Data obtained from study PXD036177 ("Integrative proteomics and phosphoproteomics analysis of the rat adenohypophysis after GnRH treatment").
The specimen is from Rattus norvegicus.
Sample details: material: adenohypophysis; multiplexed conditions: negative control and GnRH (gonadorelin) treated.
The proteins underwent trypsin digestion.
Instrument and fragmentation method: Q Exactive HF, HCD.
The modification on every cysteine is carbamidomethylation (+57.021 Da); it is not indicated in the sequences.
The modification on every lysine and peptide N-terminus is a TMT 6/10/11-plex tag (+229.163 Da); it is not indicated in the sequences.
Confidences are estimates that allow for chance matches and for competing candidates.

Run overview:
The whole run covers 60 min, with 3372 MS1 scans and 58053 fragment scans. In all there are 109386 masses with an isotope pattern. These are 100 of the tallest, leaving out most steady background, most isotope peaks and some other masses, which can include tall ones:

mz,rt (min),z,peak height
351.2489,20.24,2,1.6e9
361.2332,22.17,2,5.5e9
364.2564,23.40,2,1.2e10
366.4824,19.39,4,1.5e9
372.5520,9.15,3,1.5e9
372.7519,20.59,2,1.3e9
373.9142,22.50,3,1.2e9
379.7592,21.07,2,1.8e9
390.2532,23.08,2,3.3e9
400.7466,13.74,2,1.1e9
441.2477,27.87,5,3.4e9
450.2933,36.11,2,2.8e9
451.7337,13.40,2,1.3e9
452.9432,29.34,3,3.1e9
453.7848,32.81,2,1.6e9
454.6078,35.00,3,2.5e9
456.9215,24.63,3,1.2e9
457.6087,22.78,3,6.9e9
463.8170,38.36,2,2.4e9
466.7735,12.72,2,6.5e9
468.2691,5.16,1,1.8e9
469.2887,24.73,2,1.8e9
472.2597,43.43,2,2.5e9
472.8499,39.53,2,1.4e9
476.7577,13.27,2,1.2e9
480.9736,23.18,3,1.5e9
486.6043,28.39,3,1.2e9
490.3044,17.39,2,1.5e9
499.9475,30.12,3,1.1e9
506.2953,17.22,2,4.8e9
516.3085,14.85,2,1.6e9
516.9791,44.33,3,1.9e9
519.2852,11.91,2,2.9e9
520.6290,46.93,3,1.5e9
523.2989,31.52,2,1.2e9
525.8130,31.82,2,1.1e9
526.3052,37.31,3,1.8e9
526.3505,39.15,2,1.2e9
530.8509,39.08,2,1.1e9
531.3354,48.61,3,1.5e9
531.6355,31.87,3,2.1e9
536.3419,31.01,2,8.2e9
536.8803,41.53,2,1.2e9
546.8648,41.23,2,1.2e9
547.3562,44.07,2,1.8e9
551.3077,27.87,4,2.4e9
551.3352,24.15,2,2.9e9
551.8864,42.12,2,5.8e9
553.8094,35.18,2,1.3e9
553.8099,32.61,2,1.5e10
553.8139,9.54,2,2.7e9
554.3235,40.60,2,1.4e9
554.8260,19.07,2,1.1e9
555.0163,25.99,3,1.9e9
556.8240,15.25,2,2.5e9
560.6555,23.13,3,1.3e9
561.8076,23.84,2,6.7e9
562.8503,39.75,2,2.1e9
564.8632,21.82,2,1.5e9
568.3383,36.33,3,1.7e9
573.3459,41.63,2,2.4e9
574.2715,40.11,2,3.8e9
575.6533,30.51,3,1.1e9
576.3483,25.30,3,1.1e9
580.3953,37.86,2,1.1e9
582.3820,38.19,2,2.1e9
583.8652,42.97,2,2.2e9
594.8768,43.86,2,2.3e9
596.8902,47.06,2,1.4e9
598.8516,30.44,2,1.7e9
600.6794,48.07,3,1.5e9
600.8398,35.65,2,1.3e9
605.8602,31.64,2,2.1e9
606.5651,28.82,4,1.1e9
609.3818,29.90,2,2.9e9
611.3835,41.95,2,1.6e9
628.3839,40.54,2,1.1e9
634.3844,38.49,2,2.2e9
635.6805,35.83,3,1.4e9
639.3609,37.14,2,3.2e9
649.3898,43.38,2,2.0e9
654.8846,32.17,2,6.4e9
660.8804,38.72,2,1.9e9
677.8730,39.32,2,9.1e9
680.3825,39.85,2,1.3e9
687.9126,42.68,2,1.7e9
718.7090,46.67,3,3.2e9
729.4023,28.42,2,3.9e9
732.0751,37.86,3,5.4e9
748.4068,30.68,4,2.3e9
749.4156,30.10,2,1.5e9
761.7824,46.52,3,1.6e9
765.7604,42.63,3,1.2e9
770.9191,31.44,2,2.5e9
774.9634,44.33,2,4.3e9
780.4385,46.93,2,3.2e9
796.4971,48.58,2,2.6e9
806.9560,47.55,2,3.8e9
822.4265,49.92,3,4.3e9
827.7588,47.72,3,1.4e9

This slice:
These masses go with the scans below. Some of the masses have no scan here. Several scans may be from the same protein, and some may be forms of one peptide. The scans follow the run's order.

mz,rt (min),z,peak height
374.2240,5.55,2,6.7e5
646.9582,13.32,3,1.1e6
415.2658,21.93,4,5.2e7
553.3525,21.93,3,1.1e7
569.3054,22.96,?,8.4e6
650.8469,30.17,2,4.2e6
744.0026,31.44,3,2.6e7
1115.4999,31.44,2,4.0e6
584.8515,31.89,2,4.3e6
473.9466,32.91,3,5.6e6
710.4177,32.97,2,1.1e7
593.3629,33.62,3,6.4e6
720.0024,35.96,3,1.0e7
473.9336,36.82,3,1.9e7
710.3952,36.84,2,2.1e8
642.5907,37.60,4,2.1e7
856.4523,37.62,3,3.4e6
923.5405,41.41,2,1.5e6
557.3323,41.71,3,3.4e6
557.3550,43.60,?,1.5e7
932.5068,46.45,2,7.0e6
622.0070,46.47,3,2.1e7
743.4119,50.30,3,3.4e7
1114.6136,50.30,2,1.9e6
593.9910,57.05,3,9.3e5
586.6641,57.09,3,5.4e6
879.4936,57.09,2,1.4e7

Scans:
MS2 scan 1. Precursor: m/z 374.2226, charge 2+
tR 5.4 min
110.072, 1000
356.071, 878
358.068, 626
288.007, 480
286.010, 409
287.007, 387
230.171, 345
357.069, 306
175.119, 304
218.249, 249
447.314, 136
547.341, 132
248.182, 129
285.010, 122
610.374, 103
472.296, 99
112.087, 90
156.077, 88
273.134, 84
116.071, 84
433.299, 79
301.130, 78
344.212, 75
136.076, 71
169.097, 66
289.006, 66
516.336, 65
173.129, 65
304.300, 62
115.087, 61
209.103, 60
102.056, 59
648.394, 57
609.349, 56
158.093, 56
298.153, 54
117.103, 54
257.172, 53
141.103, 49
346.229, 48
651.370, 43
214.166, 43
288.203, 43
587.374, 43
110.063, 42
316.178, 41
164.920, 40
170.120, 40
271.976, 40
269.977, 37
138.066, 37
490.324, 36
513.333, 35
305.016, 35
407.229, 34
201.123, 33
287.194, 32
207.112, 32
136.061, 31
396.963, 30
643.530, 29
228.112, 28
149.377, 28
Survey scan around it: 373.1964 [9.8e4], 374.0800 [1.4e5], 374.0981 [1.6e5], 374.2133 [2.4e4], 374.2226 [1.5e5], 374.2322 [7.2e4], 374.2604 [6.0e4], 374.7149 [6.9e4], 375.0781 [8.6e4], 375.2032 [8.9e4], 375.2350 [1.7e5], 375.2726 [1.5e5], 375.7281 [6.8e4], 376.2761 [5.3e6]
Match: unidentified

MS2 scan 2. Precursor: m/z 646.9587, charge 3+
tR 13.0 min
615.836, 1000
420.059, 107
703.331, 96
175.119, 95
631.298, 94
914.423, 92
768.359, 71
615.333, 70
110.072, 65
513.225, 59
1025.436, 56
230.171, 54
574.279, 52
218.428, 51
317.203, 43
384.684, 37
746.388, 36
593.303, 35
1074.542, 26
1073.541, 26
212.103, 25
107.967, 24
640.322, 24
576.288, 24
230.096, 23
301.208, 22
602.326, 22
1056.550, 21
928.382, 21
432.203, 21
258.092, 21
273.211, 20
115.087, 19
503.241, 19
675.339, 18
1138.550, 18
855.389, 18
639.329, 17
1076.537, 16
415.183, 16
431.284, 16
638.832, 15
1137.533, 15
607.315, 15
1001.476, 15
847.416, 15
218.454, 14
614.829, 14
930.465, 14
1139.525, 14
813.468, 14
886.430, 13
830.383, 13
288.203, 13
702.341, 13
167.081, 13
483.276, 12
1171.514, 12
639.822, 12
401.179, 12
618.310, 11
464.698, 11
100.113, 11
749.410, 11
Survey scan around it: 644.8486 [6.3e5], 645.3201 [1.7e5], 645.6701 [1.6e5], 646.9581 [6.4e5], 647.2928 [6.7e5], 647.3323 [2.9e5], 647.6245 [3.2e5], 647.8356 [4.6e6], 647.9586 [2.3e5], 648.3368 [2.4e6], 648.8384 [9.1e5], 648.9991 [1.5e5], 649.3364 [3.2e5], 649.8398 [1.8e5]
Match: SPCQ(+0.98)PNPCHGAAPCR 0.50; or SPCQPN(+0.98)PCHGAAPCR 0.45
Peak annotations (best match):
ion	m/z
imm H	110.072
y1	175.119
intact tag	230.171
b1	317.203
y7²⁺	384.684
y3-NH3	415.183
y3	432.203
y8²⁺	464.698
y4	503.241
y9²⁺	513.225
b3	574.279
y6	631.298
a4	675.339
b4	703.331
y7	768.359
a6	886.430
b6	914.423
y8	928.382
y9	1025.436
b8	1171.514

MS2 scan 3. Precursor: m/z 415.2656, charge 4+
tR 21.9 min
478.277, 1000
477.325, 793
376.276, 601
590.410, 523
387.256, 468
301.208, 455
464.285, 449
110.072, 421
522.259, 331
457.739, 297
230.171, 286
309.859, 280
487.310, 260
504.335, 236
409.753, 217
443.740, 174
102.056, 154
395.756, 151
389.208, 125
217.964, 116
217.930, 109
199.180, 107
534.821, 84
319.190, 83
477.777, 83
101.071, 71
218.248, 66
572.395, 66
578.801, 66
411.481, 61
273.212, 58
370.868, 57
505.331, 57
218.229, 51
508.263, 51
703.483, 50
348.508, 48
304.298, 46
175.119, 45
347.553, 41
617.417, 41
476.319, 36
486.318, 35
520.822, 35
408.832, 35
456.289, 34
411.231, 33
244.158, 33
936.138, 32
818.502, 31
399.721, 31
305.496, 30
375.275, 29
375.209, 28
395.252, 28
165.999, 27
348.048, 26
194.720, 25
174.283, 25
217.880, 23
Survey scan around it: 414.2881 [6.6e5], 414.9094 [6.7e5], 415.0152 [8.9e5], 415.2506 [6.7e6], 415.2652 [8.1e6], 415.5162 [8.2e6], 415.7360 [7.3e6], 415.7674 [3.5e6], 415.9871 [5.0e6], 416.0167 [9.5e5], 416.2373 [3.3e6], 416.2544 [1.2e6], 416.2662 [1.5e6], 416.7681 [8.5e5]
Match: KCAHILTK 0.99
Peak annotations:
ion	m/z
imm H	110.072
intact tag	230.171
b4³⁺	319.190
y1	376.276
b3²⁺	409.753
y6²⁺	456.289
y2	477.325
b4²⁺	478.277
b5²⁺	534.821
y3-H2O	572.395
y3	590.410
y4	703.483
b3	818.502

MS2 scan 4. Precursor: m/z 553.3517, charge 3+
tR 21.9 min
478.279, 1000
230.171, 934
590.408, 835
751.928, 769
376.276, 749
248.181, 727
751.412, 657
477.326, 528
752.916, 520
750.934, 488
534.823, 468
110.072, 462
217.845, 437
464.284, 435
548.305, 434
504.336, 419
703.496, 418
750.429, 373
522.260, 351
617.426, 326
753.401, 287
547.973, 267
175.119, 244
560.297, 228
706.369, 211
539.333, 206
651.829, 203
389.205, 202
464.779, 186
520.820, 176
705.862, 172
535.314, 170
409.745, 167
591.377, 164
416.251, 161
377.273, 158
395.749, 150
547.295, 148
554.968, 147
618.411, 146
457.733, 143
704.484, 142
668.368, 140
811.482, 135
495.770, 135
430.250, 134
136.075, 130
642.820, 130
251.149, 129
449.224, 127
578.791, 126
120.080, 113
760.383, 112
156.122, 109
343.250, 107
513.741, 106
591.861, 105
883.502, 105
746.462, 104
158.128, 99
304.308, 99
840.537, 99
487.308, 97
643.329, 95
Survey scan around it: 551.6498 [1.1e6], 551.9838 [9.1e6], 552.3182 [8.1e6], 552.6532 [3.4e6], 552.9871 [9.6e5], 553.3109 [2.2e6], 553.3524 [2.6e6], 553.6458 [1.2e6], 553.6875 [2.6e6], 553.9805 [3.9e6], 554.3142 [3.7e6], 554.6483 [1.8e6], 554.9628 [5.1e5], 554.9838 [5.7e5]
The same neutral mass as scan 3, in a different charge state and at about the same time. Shared peaks include scan 3's b3²⁺, b4²⁺, b5²⁺, y1, y2, y3 and y4.
Match: KCAHILTK 0.98
Peak annotations:
ion	m/z
imm H	110.072
intact tag	230.171
y4-H2O²⁺	343.250
y1	376.276
b3²⁺	409.745
y2	477.326
b4²⁺	478.279
b5²⁺	534.823
y3	590.408
y4	703.496
y5	840.537

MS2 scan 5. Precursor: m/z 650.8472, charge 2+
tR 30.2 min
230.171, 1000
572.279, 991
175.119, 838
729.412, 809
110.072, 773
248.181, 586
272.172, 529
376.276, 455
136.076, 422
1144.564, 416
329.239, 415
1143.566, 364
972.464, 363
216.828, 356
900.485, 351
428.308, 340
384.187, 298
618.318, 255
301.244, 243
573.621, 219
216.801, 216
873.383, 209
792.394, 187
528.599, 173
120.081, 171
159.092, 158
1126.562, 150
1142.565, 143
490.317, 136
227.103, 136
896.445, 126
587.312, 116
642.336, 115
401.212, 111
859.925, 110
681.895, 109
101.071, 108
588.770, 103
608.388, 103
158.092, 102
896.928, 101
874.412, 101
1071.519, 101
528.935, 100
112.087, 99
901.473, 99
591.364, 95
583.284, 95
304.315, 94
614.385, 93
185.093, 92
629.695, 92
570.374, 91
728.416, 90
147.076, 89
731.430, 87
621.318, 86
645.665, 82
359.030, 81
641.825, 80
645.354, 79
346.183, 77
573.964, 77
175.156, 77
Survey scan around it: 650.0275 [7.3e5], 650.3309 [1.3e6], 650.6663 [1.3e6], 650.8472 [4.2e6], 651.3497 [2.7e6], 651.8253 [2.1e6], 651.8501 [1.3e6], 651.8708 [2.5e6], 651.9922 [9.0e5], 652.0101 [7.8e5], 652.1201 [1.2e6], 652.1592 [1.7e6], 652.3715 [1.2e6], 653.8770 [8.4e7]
Match: VVWDGNPER 0.99
Peak annotations:
ion	m/z
imm R-NH3	112.087
y1-NH3	158.092
imm W	159.092
y1	175.119
intact tag	230.171
a1	301.244
b1	329.239
y3-NH3	384.187
y3	401.212
b2	428.308
y5	572.279
b3	614.385
prec-NH3²⁺	642.336
b4	729.412
y7	873.383
b6	900.485
y8	972.464
b8	1126.562

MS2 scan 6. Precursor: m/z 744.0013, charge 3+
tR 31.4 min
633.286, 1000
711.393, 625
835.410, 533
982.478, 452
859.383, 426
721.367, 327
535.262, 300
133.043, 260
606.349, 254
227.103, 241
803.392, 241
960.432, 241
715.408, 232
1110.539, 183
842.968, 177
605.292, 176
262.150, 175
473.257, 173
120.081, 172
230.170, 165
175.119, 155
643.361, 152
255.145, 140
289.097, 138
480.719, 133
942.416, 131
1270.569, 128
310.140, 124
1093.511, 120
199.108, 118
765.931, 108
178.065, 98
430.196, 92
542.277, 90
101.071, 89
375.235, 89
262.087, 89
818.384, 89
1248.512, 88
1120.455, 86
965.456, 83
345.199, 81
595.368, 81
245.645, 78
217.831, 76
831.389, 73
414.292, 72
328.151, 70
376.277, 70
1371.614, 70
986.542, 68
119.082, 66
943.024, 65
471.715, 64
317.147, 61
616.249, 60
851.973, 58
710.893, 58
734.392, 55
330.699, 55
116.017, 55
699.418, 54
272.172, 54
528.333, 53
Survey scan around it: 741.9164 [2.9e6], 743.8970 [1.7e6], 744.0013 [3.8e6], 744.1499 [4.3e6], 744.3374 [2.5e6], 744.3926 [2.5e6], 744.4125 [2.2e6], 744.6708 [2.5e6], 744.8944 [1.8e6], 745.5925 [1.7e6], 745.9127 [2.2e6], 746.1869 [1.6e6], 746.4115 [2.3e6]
Match: DQCPETCQFNSVCLSR 0.99
Peak annotations:
ion	m/z
imm Q	101.071
imm F	120.081
imm C(cam)	133.043
y1	175.119
PE-CO internal	199.108
PE internal	227.103
intact tag	230.170
TC internal	262.087
y2	262.150
QC internal	289.097
PET-H2O internal	310.140
PET internal	328.151
b1	345.199
y3	375.235
b2	473.257
y4	535.262
a3	605.292
b3	633.286
y6	721.367
y7-NH3	818.384
a5	831.389
y7	835.410
b5	859.383
b6-H2O	942.416
b6	960.432
y8-NH3	965.456
y8	982.478
y9-NH3	1093.511
y9	1110.539
b7	1120.455
b8	1248.512
y10	1270.569
y11	1371.614

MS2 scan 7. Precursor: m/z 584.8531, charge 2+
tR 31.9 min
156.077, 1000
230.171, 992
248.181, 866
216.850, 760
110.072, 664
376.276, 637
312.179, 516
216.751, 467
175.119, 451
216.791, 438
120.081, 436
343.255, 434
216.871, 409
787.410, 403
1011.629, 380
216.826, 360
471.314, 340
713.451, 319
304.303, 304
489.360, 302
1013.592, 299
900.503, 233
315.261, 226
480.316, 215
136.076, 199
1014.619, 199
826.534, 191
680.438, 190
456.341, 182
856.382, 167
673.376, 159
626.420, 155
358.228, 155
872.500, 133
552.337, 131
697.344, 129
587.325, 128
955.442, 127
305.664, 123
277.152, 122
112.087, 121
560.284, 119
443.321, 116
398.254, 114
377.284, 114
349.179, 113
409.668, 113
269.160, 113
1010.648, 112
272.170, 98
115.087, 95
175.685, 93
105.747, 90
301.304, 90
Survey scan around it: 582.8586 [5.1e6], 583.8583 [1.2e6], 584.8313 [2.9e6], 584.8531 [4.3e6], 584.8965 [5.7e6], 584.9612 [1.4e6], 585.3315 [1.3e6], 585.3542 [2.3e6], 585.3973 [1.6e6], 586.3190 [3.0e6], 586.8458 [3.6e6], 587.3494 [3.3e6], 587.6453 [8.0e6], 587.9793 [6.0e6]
Match: no reliable match

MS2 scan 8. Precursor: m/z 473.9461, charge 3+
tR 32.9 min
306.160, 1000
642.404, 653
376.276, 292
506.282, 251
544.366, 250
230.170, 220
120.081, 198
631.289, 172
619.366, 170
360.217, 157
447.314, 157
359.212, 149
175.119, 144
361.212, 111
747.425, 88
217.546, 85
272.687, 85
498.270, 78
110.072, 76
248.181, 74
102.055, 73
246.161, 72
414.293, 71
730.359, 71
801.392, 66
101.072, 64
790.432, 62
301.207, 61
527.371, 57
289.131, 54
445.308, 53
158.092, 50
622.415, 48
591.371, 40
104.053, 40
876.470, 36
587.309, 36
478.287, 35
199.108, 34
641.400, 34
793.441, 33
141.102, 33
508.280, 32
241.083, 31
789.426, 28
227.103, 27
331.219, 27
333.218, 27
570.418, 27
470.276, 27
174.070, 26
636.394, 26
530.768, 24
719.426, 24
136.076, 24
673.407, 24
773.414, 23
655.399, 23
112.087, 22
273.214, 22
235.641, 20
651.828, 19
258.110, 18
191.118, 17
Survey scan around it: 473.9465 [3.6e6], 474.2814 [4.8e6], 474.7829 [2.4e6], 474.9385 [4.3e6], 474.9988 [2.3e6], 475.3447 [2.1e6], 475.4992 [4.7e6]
Match: EFIQEPAK 0.99
Peak annotations:
ion	m/z
imm Q	101.072
imm E	102.055
imm F	120.081
intact tag	230.170
y3²⁺	272.687
a1	331.219
b1	359.212
y1	376.276
y2	447.314
a2	478.287
b2	506.282
y3	544.366
a3	591.371
b3	619.366
y4-H2O	655.399
y4	673.407
a4	719.426
b4	747.425
b5	876.470
Apparently also in the isolation window: DGGGDVAFVK, charge 3, m/z 474.94; its peaks: y3 622.415, b5 631.289, b6 730.359, b7 801.392

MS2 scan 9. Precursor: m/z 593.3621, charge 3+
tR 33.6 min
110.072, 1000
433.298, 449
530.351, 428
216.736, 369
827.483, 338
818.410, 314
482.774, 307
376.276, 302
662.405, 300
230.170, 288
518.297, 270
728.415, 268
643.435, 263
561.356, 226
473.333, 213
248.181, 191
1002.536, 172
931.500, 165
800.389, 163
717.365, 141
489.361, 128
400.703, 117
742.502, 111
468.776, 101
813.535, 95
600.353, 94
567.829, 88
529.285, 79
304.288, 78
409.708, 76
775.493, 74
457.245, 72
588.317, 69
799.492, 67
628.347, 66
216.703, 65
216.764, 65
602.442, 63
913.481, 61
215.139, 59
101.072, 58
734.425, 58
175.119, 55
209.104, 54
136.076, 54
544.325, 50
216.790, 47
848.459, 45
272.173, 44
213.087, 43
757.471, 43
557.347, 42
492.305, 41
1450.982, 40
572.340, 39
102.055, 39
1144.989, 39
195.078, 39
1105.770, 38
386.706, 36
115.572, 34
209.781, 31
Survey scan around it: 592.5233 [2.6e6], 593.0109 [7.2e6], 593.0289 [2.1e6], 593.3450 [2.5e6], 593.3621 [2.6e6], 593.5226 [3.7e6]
Match: QLEQVHAVIGPK selected as M+1 0.90
Peak annotations:
ion	m/z
imm Q	101.072
imm E	102.055
imm H	110.072
HA internal	209.104
intact tag	230.170
y1	376.276
y2	473.333
b6²⁺	482.774
b7²⁺	518.297
y3	530.351
b8²⁺	567.829
b3	600.353
y4	643.435
b4	728.415
y5	742.502
a5	799.492
y6	813.535
b5	827.483

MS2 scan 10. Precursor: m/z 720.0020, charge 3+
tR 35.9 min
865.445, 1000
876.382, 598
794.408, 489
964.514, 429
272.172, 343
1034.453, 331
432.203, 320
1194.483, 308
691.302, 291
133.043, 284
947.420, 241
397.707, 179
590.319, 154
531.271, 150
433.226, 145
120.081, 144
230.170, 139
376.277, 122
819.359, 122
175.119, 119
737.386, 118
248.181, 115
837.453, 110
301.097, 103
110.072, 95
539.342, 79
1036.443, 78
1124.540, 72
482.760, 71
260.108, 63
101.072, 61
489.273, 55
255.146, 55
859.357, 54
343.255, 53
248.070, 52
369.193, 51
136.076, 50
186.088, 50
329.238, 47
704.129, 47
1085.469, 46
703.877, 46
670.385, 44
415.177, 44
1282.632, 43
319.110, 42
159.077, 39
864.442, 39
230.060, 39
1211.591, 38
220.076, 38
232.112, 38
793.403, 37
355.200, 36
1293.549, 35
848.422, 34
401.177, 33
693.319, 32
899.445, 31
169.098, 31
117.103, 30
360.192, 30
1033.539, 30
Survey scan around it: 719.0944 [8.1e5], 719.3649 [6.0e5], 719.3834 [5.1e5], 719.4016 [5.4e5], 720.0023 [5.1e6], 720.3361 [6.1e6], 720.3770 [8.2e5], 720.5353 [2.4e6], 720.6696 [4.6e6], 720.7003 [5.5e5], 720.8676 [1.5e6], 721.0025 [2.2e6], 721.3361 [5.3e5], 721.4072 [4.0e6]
Match: VCTFGAVCSAGQCVCPR 0.99
Peak annotations:
ion	m/z
imm Q	101.072
imm F	120.081
imm C(cam)	133.043
SA internal	159.077
y1	175.119
GQ internal	186.088
CS-CO internal	220.076
CS-H2O internal	230.060
intact tag	230.170
VC-CO internal	232.112
CS internal	248.070
y2-NH3	255.146
VC internal	260.108
y2	272.172
CSA-H2O internal	301.097
CSA internal	319.110
b1	329.238
y3-NH3	415.177
y3	432.203
b2	489.273
y4	531.271
b3	590.319
y5	691.302
b4	737.386
b5	794.408
y6	819.359
a6	837.453
y7-NH3	859.357
b6	865.445
y7	876.382
y8	947.420
b7	964.514
y9	1034.453
b8	1124.540
y10	1194.483
y11	1293.549

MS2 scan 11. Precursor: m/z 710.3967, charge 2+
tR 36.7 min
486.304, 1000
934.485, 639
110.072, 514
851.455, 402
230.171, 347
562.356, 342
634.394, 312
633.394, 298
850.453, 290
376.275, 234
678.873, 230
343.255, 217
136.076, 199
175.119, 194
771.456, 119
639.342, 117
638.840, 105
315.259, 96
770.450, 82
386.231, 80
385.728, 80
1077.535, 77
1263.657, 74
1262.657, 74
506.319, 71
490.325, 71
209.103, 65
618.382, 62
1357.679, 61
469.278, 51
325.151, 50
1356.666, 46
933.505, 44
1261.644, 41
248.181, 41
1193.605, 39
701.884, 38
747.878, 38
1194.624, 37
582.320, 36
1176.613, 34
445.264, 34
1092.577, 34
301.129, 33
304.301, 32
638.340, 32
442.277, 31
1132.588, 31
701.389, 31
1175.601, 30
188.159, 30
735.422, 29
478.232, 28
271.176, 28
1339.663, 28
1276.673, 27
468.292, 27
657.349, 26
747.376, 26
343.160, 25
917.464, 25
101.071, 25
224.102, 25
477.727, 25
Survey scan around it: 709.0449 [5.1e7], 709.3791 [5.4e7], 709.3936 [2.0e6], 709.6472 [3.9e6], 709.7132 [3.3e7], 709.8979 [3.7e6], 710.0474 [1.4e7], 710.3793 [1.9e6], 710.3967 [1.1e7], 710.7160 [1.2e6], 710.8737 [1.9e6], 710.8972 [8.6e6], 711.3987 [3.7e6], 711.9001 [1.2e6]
Match: LFQSNDPTLR 0.99
Peak annotations:
ion	m/z
imm Q	101.071
y1	175.119
intact tag	230.171
y2-NH3	271.176
a1	315.259
b1	343.255
y4-H2O	468.292
y4-NH3	469.278
y4	486.304
b2	490.325
b3	618.382
prec-H2O²⁺	701.389
prec-NH3²⁺	701.884
b6-NH3	917.464
b6	934.485
y9	1077.535
b8	1132.588

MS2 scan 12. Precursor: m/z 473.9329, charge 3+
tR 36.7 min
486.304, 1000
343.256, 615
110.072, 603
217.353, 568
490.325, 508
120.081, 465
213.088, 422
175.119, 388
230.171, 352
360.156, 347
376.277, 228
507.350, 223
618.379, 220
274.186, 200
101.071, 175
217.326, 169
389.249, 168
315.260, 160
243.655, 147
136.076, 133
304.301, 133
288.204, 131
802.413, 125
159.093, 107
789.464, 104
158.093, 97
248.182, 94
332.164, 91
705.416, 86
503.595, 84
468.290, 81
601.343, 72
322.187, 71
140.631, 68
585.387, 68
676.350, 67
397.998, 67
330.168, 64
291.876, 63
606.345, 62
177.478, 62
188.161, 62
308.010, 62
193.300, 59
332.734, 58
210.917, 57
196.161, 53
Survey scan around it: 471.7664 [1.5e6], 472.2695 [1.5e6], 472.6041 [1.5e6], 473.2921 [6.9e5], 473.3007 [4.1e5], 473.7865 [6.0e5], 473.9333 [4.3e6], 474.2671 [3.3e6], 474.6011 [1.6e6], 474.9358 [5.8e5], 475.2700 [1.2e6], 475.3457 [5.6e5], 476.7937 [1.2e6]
Same neutral mass as scan 11, at another charge and at about the same time. The peaks in common include scan 11's b1, b2, b3, y1 and y4.
Match: LFQSNDPTLR 0.99
Peak annotations:
ion	m/z
imm Q	101.071
imm F	120.081
y1-NH3	158.093
y1	175.119
DP internal	213.088
intact tag	230.171
y4²⁺	243.655
y2	288.204
a1	315.260
b1	343.256
y3	389.249
y4-H2O	468.290
y4	486.304
b2	490.325
b3	618.379
b4	705.416
y7	802.413

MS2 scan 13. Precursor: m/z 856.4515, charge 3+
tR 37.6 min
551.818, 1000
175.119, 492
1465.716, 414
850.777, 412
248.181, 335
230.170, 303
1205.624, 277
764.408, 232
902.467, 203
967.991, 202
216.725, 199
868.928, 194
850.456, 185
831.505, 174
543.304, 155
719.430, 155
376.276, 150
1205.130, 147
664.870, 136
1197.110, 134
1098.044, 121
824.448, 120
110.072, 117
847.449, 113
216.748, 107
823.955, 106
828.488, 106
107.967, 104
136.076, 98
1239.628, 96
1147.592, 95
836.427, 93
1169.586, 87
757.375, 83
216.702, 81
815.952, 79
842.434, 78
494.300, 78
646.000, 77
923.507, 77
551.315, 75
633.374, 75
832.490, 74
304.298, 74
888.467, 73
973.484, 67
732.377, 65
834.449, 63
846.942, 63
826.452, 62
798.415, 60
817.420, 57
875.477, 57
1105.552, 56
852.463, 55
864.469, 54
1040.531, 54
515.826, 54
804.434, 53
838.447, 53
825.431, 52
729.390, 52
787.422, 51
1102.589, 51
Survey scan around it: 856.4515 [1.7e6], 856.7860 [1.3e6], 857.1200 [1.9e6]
Match: EKDRDPEAQFEMPYVVR 0.99
Peak annotations:
ion	m/z
imm Y	136.076
y1	175.119
intact tag	230.170
b4²⁺	494.300
b5-NH3²⁺	543.304
b5²⁺	551.818
y5	633.374
b7²⁺	664.870
y6	764.408
b3	831.505
prec-H2O³⁺	850.456
prec-NH3³⁺	850.777
y14²⁺	868.928
b11²⁺	902.467
b12²⁺	967.991
y8	1040.531
b14²⁺	1098.044
b15²⁺	1147.592
b16²⁺	1197.110
y10	1239.628
y12	1465.716

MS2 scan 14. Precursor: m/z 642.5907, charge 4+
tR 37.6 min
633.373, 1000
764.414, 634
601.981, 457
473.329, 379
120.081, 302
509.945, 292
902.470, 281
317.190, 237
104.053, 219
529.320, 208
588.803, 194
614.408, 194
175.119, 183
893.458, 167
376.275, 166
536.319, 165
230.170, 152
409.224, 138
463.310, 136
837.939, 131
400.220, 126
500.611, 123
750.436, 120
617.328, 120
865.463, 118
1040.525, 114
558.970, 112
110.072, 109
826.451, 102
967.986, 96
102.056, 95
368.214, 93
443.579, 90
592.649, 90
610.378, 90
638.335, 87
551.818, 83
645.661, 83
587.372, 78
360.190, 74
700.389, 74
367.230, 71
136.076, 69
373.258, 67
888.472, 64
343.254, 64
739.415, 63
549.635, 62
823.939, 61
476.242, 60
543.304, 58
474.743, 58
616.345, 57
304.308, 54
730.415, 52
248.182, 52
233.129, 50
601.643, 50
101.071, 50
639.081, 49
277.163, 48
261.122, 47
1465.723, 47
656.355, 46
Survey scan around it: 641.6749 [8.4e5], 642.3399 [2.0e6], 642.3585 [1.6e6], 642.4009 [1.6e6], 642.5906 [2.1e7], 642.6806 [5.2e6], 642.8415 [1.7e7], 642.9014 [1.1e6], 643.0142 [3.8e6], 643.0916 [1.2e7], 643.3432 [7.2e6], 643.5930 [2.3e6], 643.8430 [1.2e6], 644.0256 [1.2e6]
The same neutral mass as scan 13, in a different charge state and at about the same time. Shared peaks include that scan's b5²⁺, b11²⁺, b12²⁺, y1, y5, y6, y8 and y12.
Match: EKDRDPEAQFEMPYVVR 0.99
Peak annotations:
ion	m/z
imm Q	101.071
imm E	102.056
imm M	104.053
imm F	120.081
imm Y	136.076
y1	175.119
intact tag	230.170
PY-CO internal	233.129
PY internal	261.122
y5²⁺	317.190
PYV internal	360.190
b5³⁺	368.214
y3	373.258
b7³⁺	443.579
b9³⁺	509.945
y4	536.319
b5-NH3²⁺	543.304
b5²⁺	551.818
b10³⁺	558.970
b11³⁺	601.981
y5-NH3	616.345
y5	633.373
prec-NH3⁴⁺	638.335
b12³⁺	645.661
b7-NH3²⁺	656.355
b8²⁺	700.389
y6	764.414
y7	893.458
b11²⁺	902.470
b12²⁺	967.986
y8	1040.525
y12	1465.723

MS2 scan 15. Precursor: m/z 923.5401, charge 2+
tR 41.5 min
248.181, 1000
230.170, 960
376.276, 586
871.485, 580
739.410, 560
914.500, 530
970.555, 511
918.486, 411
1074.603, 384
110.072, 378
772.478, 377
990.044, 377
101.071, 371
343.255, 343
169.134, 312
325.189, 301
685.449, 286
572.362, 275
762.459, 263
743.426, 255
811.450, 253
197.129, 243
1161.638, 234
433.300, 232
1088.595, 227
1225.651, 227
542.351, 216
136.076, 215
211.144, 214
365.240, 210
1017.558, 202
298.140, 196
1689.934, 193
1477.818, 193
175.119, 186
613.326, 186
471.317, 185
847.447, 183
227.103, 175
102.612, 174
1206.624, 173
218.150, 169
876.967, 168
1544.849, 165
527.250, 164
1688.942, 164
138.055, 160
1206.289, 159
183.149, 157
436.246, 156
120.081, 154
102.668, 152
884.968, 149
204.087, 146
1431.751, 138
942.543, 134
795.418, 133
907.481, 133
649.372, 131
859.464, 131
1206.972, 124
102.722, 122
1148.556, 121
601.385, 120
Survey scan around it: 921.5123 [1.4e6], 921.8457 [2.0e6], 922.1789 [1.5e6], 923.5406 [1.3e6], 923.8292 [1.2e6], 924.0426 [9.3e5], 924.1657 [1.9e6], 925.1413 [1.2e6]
Match: LQTLSPSQLSEGK 0.99
Peak annotations:
ion	m/z
imm Q	101.071
intact tag	230.170
b1	343.255
y1	376.276
y2	433.300
b2	471.317
b3	572.362
y4	649.372
b4	685.449
y5	762.459
b5	772.478
y8	1074.603
y9	1161.638

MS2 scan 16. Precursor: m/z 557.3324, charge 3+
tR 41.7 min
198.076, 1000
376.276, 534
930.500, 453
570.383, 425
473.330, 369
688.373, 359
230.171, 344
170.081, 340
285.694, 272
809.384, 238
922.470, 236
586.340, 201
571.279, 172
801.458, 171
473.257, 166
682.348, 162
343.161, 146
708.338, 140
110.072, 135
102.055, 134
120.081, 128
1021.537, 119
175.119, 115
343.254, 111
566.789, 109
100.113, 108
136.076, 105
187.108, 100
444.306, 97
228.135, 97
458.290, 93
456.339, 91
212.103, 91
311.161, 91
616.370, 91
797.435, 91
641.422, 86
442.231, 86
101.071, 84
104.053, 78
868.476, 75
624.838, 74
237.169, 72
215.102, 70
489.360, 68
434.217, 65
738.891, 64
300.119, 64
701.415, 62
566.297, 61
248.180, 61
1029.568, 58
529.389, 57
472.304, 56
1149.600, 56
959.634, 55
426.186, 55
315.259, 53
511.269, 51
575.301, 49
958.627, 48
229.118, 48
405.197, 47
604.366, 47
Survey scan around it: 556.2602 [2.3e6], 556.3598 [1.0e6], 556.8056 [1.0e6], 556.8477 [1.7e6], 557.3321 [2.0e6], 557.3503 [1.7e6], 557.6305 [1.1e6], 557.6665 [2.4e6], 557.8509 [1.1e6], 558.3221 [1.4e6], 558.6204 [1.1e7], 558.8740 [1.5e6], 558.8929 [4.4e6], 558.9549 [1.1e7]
Match: TIEDIEVAPPK 0.98
Peak annotations:
ion	m/z
imm E	102.055
intact tag	230.171
y2²⁺	237.169
y3²⁺	285.694
y1	376.276
b2	444.306
y2	473.330
y3	570.383
y4	641.422
b4	688.373
b5	801.458
b6	930.500
b7	1029.568

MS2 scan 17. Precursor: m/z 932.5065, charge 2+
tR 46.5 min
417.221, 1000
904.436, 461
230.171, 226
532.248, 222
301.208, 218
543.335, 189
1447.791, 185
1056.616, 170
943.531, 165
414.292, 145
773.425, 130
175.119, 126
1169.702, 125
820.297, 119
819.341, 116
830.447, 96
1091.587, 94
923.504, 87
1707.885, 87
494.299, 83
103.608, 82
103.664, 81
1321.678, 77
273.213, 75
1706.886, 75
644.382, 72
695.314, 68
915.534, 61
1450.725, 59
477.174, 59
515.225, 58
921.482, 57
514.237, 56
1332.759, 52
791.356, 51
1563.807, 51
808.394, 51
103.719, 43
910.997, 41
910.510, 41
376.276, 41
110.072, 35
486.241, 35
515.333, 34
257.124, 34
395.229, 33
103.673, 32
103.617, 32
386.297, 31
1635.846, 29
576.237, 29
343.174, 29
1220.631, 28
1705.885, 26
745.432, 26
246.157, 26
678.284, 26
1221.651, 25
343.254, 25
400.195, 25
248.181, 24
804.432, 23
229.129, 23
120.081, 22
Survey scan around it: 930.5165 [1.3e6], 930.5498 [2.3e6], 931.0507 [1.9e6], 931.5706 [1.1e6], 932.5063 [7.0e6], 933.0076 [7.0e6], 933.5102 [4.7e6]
Match: ALETEGLLLYN(+0.98)GNAR 0.99
Peak annotations:
ion	m/z
y1	175.119
y2-NH3	229.129
intact tag	230.171
y2	246.157
a1	273.213
b1	301.208
y3-NH3	343.174
a2	386.297
y4-NH3	400.195
b2	414.292
y4	417.221
y5-NH3	515.225
y5	532.248
b3	543.335
b4	644.382
y6-NH3	678.284
y6	695.314
a5	745.432
b5	773.425
y7	808.394
b6	830.447
a7	915.534
y8	921.482
prec-H2O²⁺	923.504
b7	943.531
b8	1056.616
y10	1091.587
b9	1169.702
y11	1220.631
y12	1321.678
b10	1332.759
b11	1447.791
y13	1450.725
y14	1563.807

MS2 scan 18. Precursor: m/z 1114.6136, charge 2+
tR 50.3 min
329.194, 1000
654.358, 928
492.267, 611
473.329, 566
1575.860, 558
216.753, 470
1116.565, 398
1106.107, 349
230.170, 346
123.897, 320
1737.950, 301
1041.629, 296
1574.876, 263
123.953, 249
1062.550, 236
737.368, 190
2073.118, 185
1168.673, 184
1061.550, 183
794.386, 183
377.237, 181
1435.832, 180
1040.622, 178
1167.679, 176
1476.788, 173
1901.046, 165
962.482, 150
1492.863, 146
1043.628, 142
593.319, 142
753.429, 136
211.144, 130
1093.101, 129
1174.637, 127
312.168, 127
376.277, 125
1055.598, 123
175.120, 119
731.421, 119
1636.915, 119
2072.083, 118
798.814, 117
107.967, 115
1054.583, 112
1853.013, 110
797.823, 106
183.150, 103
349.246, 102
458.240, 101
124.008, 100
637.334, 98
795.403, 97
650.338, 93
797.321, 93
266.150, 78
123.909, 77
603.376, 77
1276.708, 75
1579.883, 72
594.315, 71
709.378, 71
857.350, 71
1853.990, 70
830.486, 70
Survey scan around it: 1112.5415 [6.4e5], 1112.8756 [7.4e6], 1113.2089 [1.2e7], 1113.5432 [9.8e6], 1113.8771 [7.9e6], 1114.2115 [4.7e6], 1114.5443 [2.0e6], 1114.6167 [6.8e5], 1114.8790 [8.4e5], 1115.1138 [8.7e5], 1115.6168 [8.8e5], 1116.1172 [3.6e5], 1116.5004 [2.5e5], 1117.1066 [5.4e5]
Match: FDTGSGPAVLTSLVPVEPGR 0.99
Peak annotations:
ion	m/z
y1	175.120
intact tag	230.170
y3-NH3	312.168
y3	329.194
a1	349.246
b1	377.237
y4	458.240
b2	492.267
b3	593.319
y6-NH3	637.334
b4	650.338
y6	654.358
a5	709.378
b5	737.368
y7	753.429
b6	794.386
b8	962.482
y10	1054.583
b9	1061.550
b9 iso1	1062.550
prec-NH3²⁺	1106.107
y11	1167.679
y11 iso1	1168.673
b10	1174.637
b14	1574.876

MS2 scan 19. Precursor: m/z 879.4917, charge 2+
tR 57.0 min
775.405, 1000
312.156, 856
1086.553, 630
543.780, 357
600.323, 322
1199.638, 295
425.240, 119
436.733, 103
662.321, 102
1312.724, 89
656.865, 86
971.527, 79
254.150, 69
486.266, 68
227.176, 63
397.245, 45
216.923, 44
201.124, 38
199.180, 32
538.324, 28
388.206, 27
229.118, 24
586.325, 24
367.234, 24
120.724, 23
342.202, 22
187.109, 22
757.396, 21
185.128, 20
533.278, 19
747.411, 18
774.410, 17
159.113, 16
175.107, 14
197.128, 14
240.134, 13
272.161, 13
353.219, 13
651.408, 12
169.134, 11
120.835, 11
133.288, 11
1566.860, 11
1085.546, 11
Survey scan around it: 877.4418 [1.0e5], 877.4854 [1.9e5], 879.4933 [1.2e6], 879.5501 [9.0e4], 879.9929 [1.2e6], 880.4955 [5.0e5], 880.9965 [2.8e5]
Match: SSEELPVDIILASVG 0.99
Peak annotations:
ion	m/z
SV-CO internal	159.113
PV-CO internal	169.134
y2	175.107
LA internal	185.128
SV internal	187.109
PV internal	197.128
II-CO internal	199.180
DI-CO internal	201.124
II internal	227.176
DI internal	229.118
LAS-H2O internal	254.150
LAS internal	272.161
PVD internal	312.156
DII internal	342.202
LPVD internal	425.240
b3	533.278
PVDII internal	538.324
PVDIIL internal	651.408
b4	662.321
a5	747.411
b5-H2O	757.396
b5	775.405
b7	971.527
b8	1086.553
b9	1199.638
b10	1312.724

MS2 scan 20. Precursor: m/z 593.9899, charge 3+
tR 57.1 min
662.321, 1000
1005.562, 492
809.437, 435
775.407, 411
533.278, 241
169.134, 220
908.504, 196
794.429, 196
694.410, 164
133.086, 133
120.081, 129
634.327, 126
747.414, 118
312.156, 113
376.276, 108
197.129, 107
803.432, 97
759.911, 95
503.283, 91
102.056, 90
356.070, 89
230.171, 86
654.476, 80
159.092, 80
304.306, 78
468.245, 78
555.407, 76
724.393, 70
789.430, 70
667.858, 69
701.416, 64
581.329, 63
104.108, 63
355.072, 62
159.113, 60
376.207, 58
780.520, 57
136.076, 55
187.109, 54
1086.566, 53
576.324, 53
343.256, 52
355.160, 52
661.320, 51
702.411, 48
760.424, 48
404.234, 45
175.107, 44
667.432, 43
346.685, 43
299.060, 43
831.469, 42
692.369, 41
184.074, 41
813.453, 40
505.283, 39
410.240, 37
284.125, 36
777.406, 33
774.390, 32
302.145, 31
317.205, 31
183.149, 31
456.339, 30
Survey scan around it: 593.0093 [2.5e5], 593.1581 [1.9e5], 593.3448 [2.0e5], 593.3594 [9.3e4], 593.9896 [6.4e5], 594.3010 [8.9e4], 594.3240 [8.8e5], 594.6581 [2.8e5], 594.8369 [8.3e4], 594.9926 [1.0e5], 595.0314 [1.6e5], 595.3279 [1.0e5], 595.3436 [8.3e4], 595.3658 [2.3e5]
Match: not identified

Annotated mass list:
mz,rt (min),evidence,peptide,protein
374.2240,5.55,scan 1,not assigned,-
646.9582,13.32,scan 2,SPCQ(+0.98)PNPCHGAAPCR (site uncertain),Agrn
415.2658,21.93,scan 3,KCAHILTK,Copg1
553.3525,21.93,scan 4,KCAHILTK,Copg1
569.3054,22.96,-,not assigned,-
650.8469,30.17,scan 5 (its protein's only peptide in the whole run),VVWDGNPER,Mpzl3 (rests on one peptide)
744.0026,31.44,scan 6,DQCPETCQFNSVCLSR,Agrn
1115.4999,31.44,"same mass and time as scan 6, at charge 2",DQCPETCQFNSVCLSR,Agrn
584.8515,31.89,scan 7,not assigned,-
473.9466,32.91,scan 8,EFIQEPAK,Prmt5
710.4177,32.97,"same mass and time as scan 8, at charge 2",EFIQEPAK,Prmt5
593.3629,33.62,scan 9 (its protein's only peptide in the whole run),QLEQVHAVIGPK selected as M+1,RCG47199 (A6I0J0) (rests on one peptide)
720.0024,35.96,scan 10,VCTFGAVCSAGQCVCPR,Agrn
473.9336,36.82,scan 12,LFQSNDPTLR,Copg1
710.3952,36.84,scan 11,LFQSNDPTLR,Copg1
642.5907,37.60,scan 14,EKDRDPEAQFEMPYVVR,Prmt5
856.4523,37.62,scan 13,EKDRDPEAQFEMPYVVR,Prmt5
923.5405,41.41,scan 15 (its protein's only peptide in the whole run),LQTLSPSQLSEGK,Vsig10 (rests on one peptide)
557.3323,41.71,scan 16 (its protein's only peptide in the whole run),TIEDIEVAPPK,Adh1 (rests on one peptide)
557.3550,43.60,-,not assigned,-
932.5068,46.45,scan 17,ALETEGLLLYN(+0.98)GNAR,Agrn
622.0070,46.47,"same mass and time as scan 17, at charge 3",ALETEGLLLYN(+0.98)GNAR,Agrn
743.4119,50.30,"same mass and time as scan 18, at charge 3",FDTGSGPAVLTSLVPVEPGR,Agrn
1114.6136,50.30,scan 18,FDTGSGPAVLTSLVPVEPGR,Agrn
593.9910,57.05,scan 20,not assigned,-
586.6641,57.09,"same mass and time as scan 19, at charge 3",SSEELPVDIILASVG,Copg1
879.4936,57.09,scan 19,SSEELPVDIILASVG,Copg1

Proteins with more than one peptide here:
- Scans 2, 6, 10, 17 and 18: 5 peptides of Agrin (Agrn, P25304). These scans cover residues 288-303, 501-517, 1293-1307, 1325-1344 and 1481-1495 of its 1959 residues.
- Scans 3, 4, 11, 12 and 19: 3 peptides of Coatomer subunit gamma-1 (Copg1, Q4AEF8). These scans cover residues 43-50, 76-85 and 860-874 of its 874 residues.
- Scans 8, 13 and 14: 2 peptides of Protein arginine N-methyltransferase 5 (Prmt5, A6KGU5). These scans cover residues 53-60 and 489-505 of its 637 residues.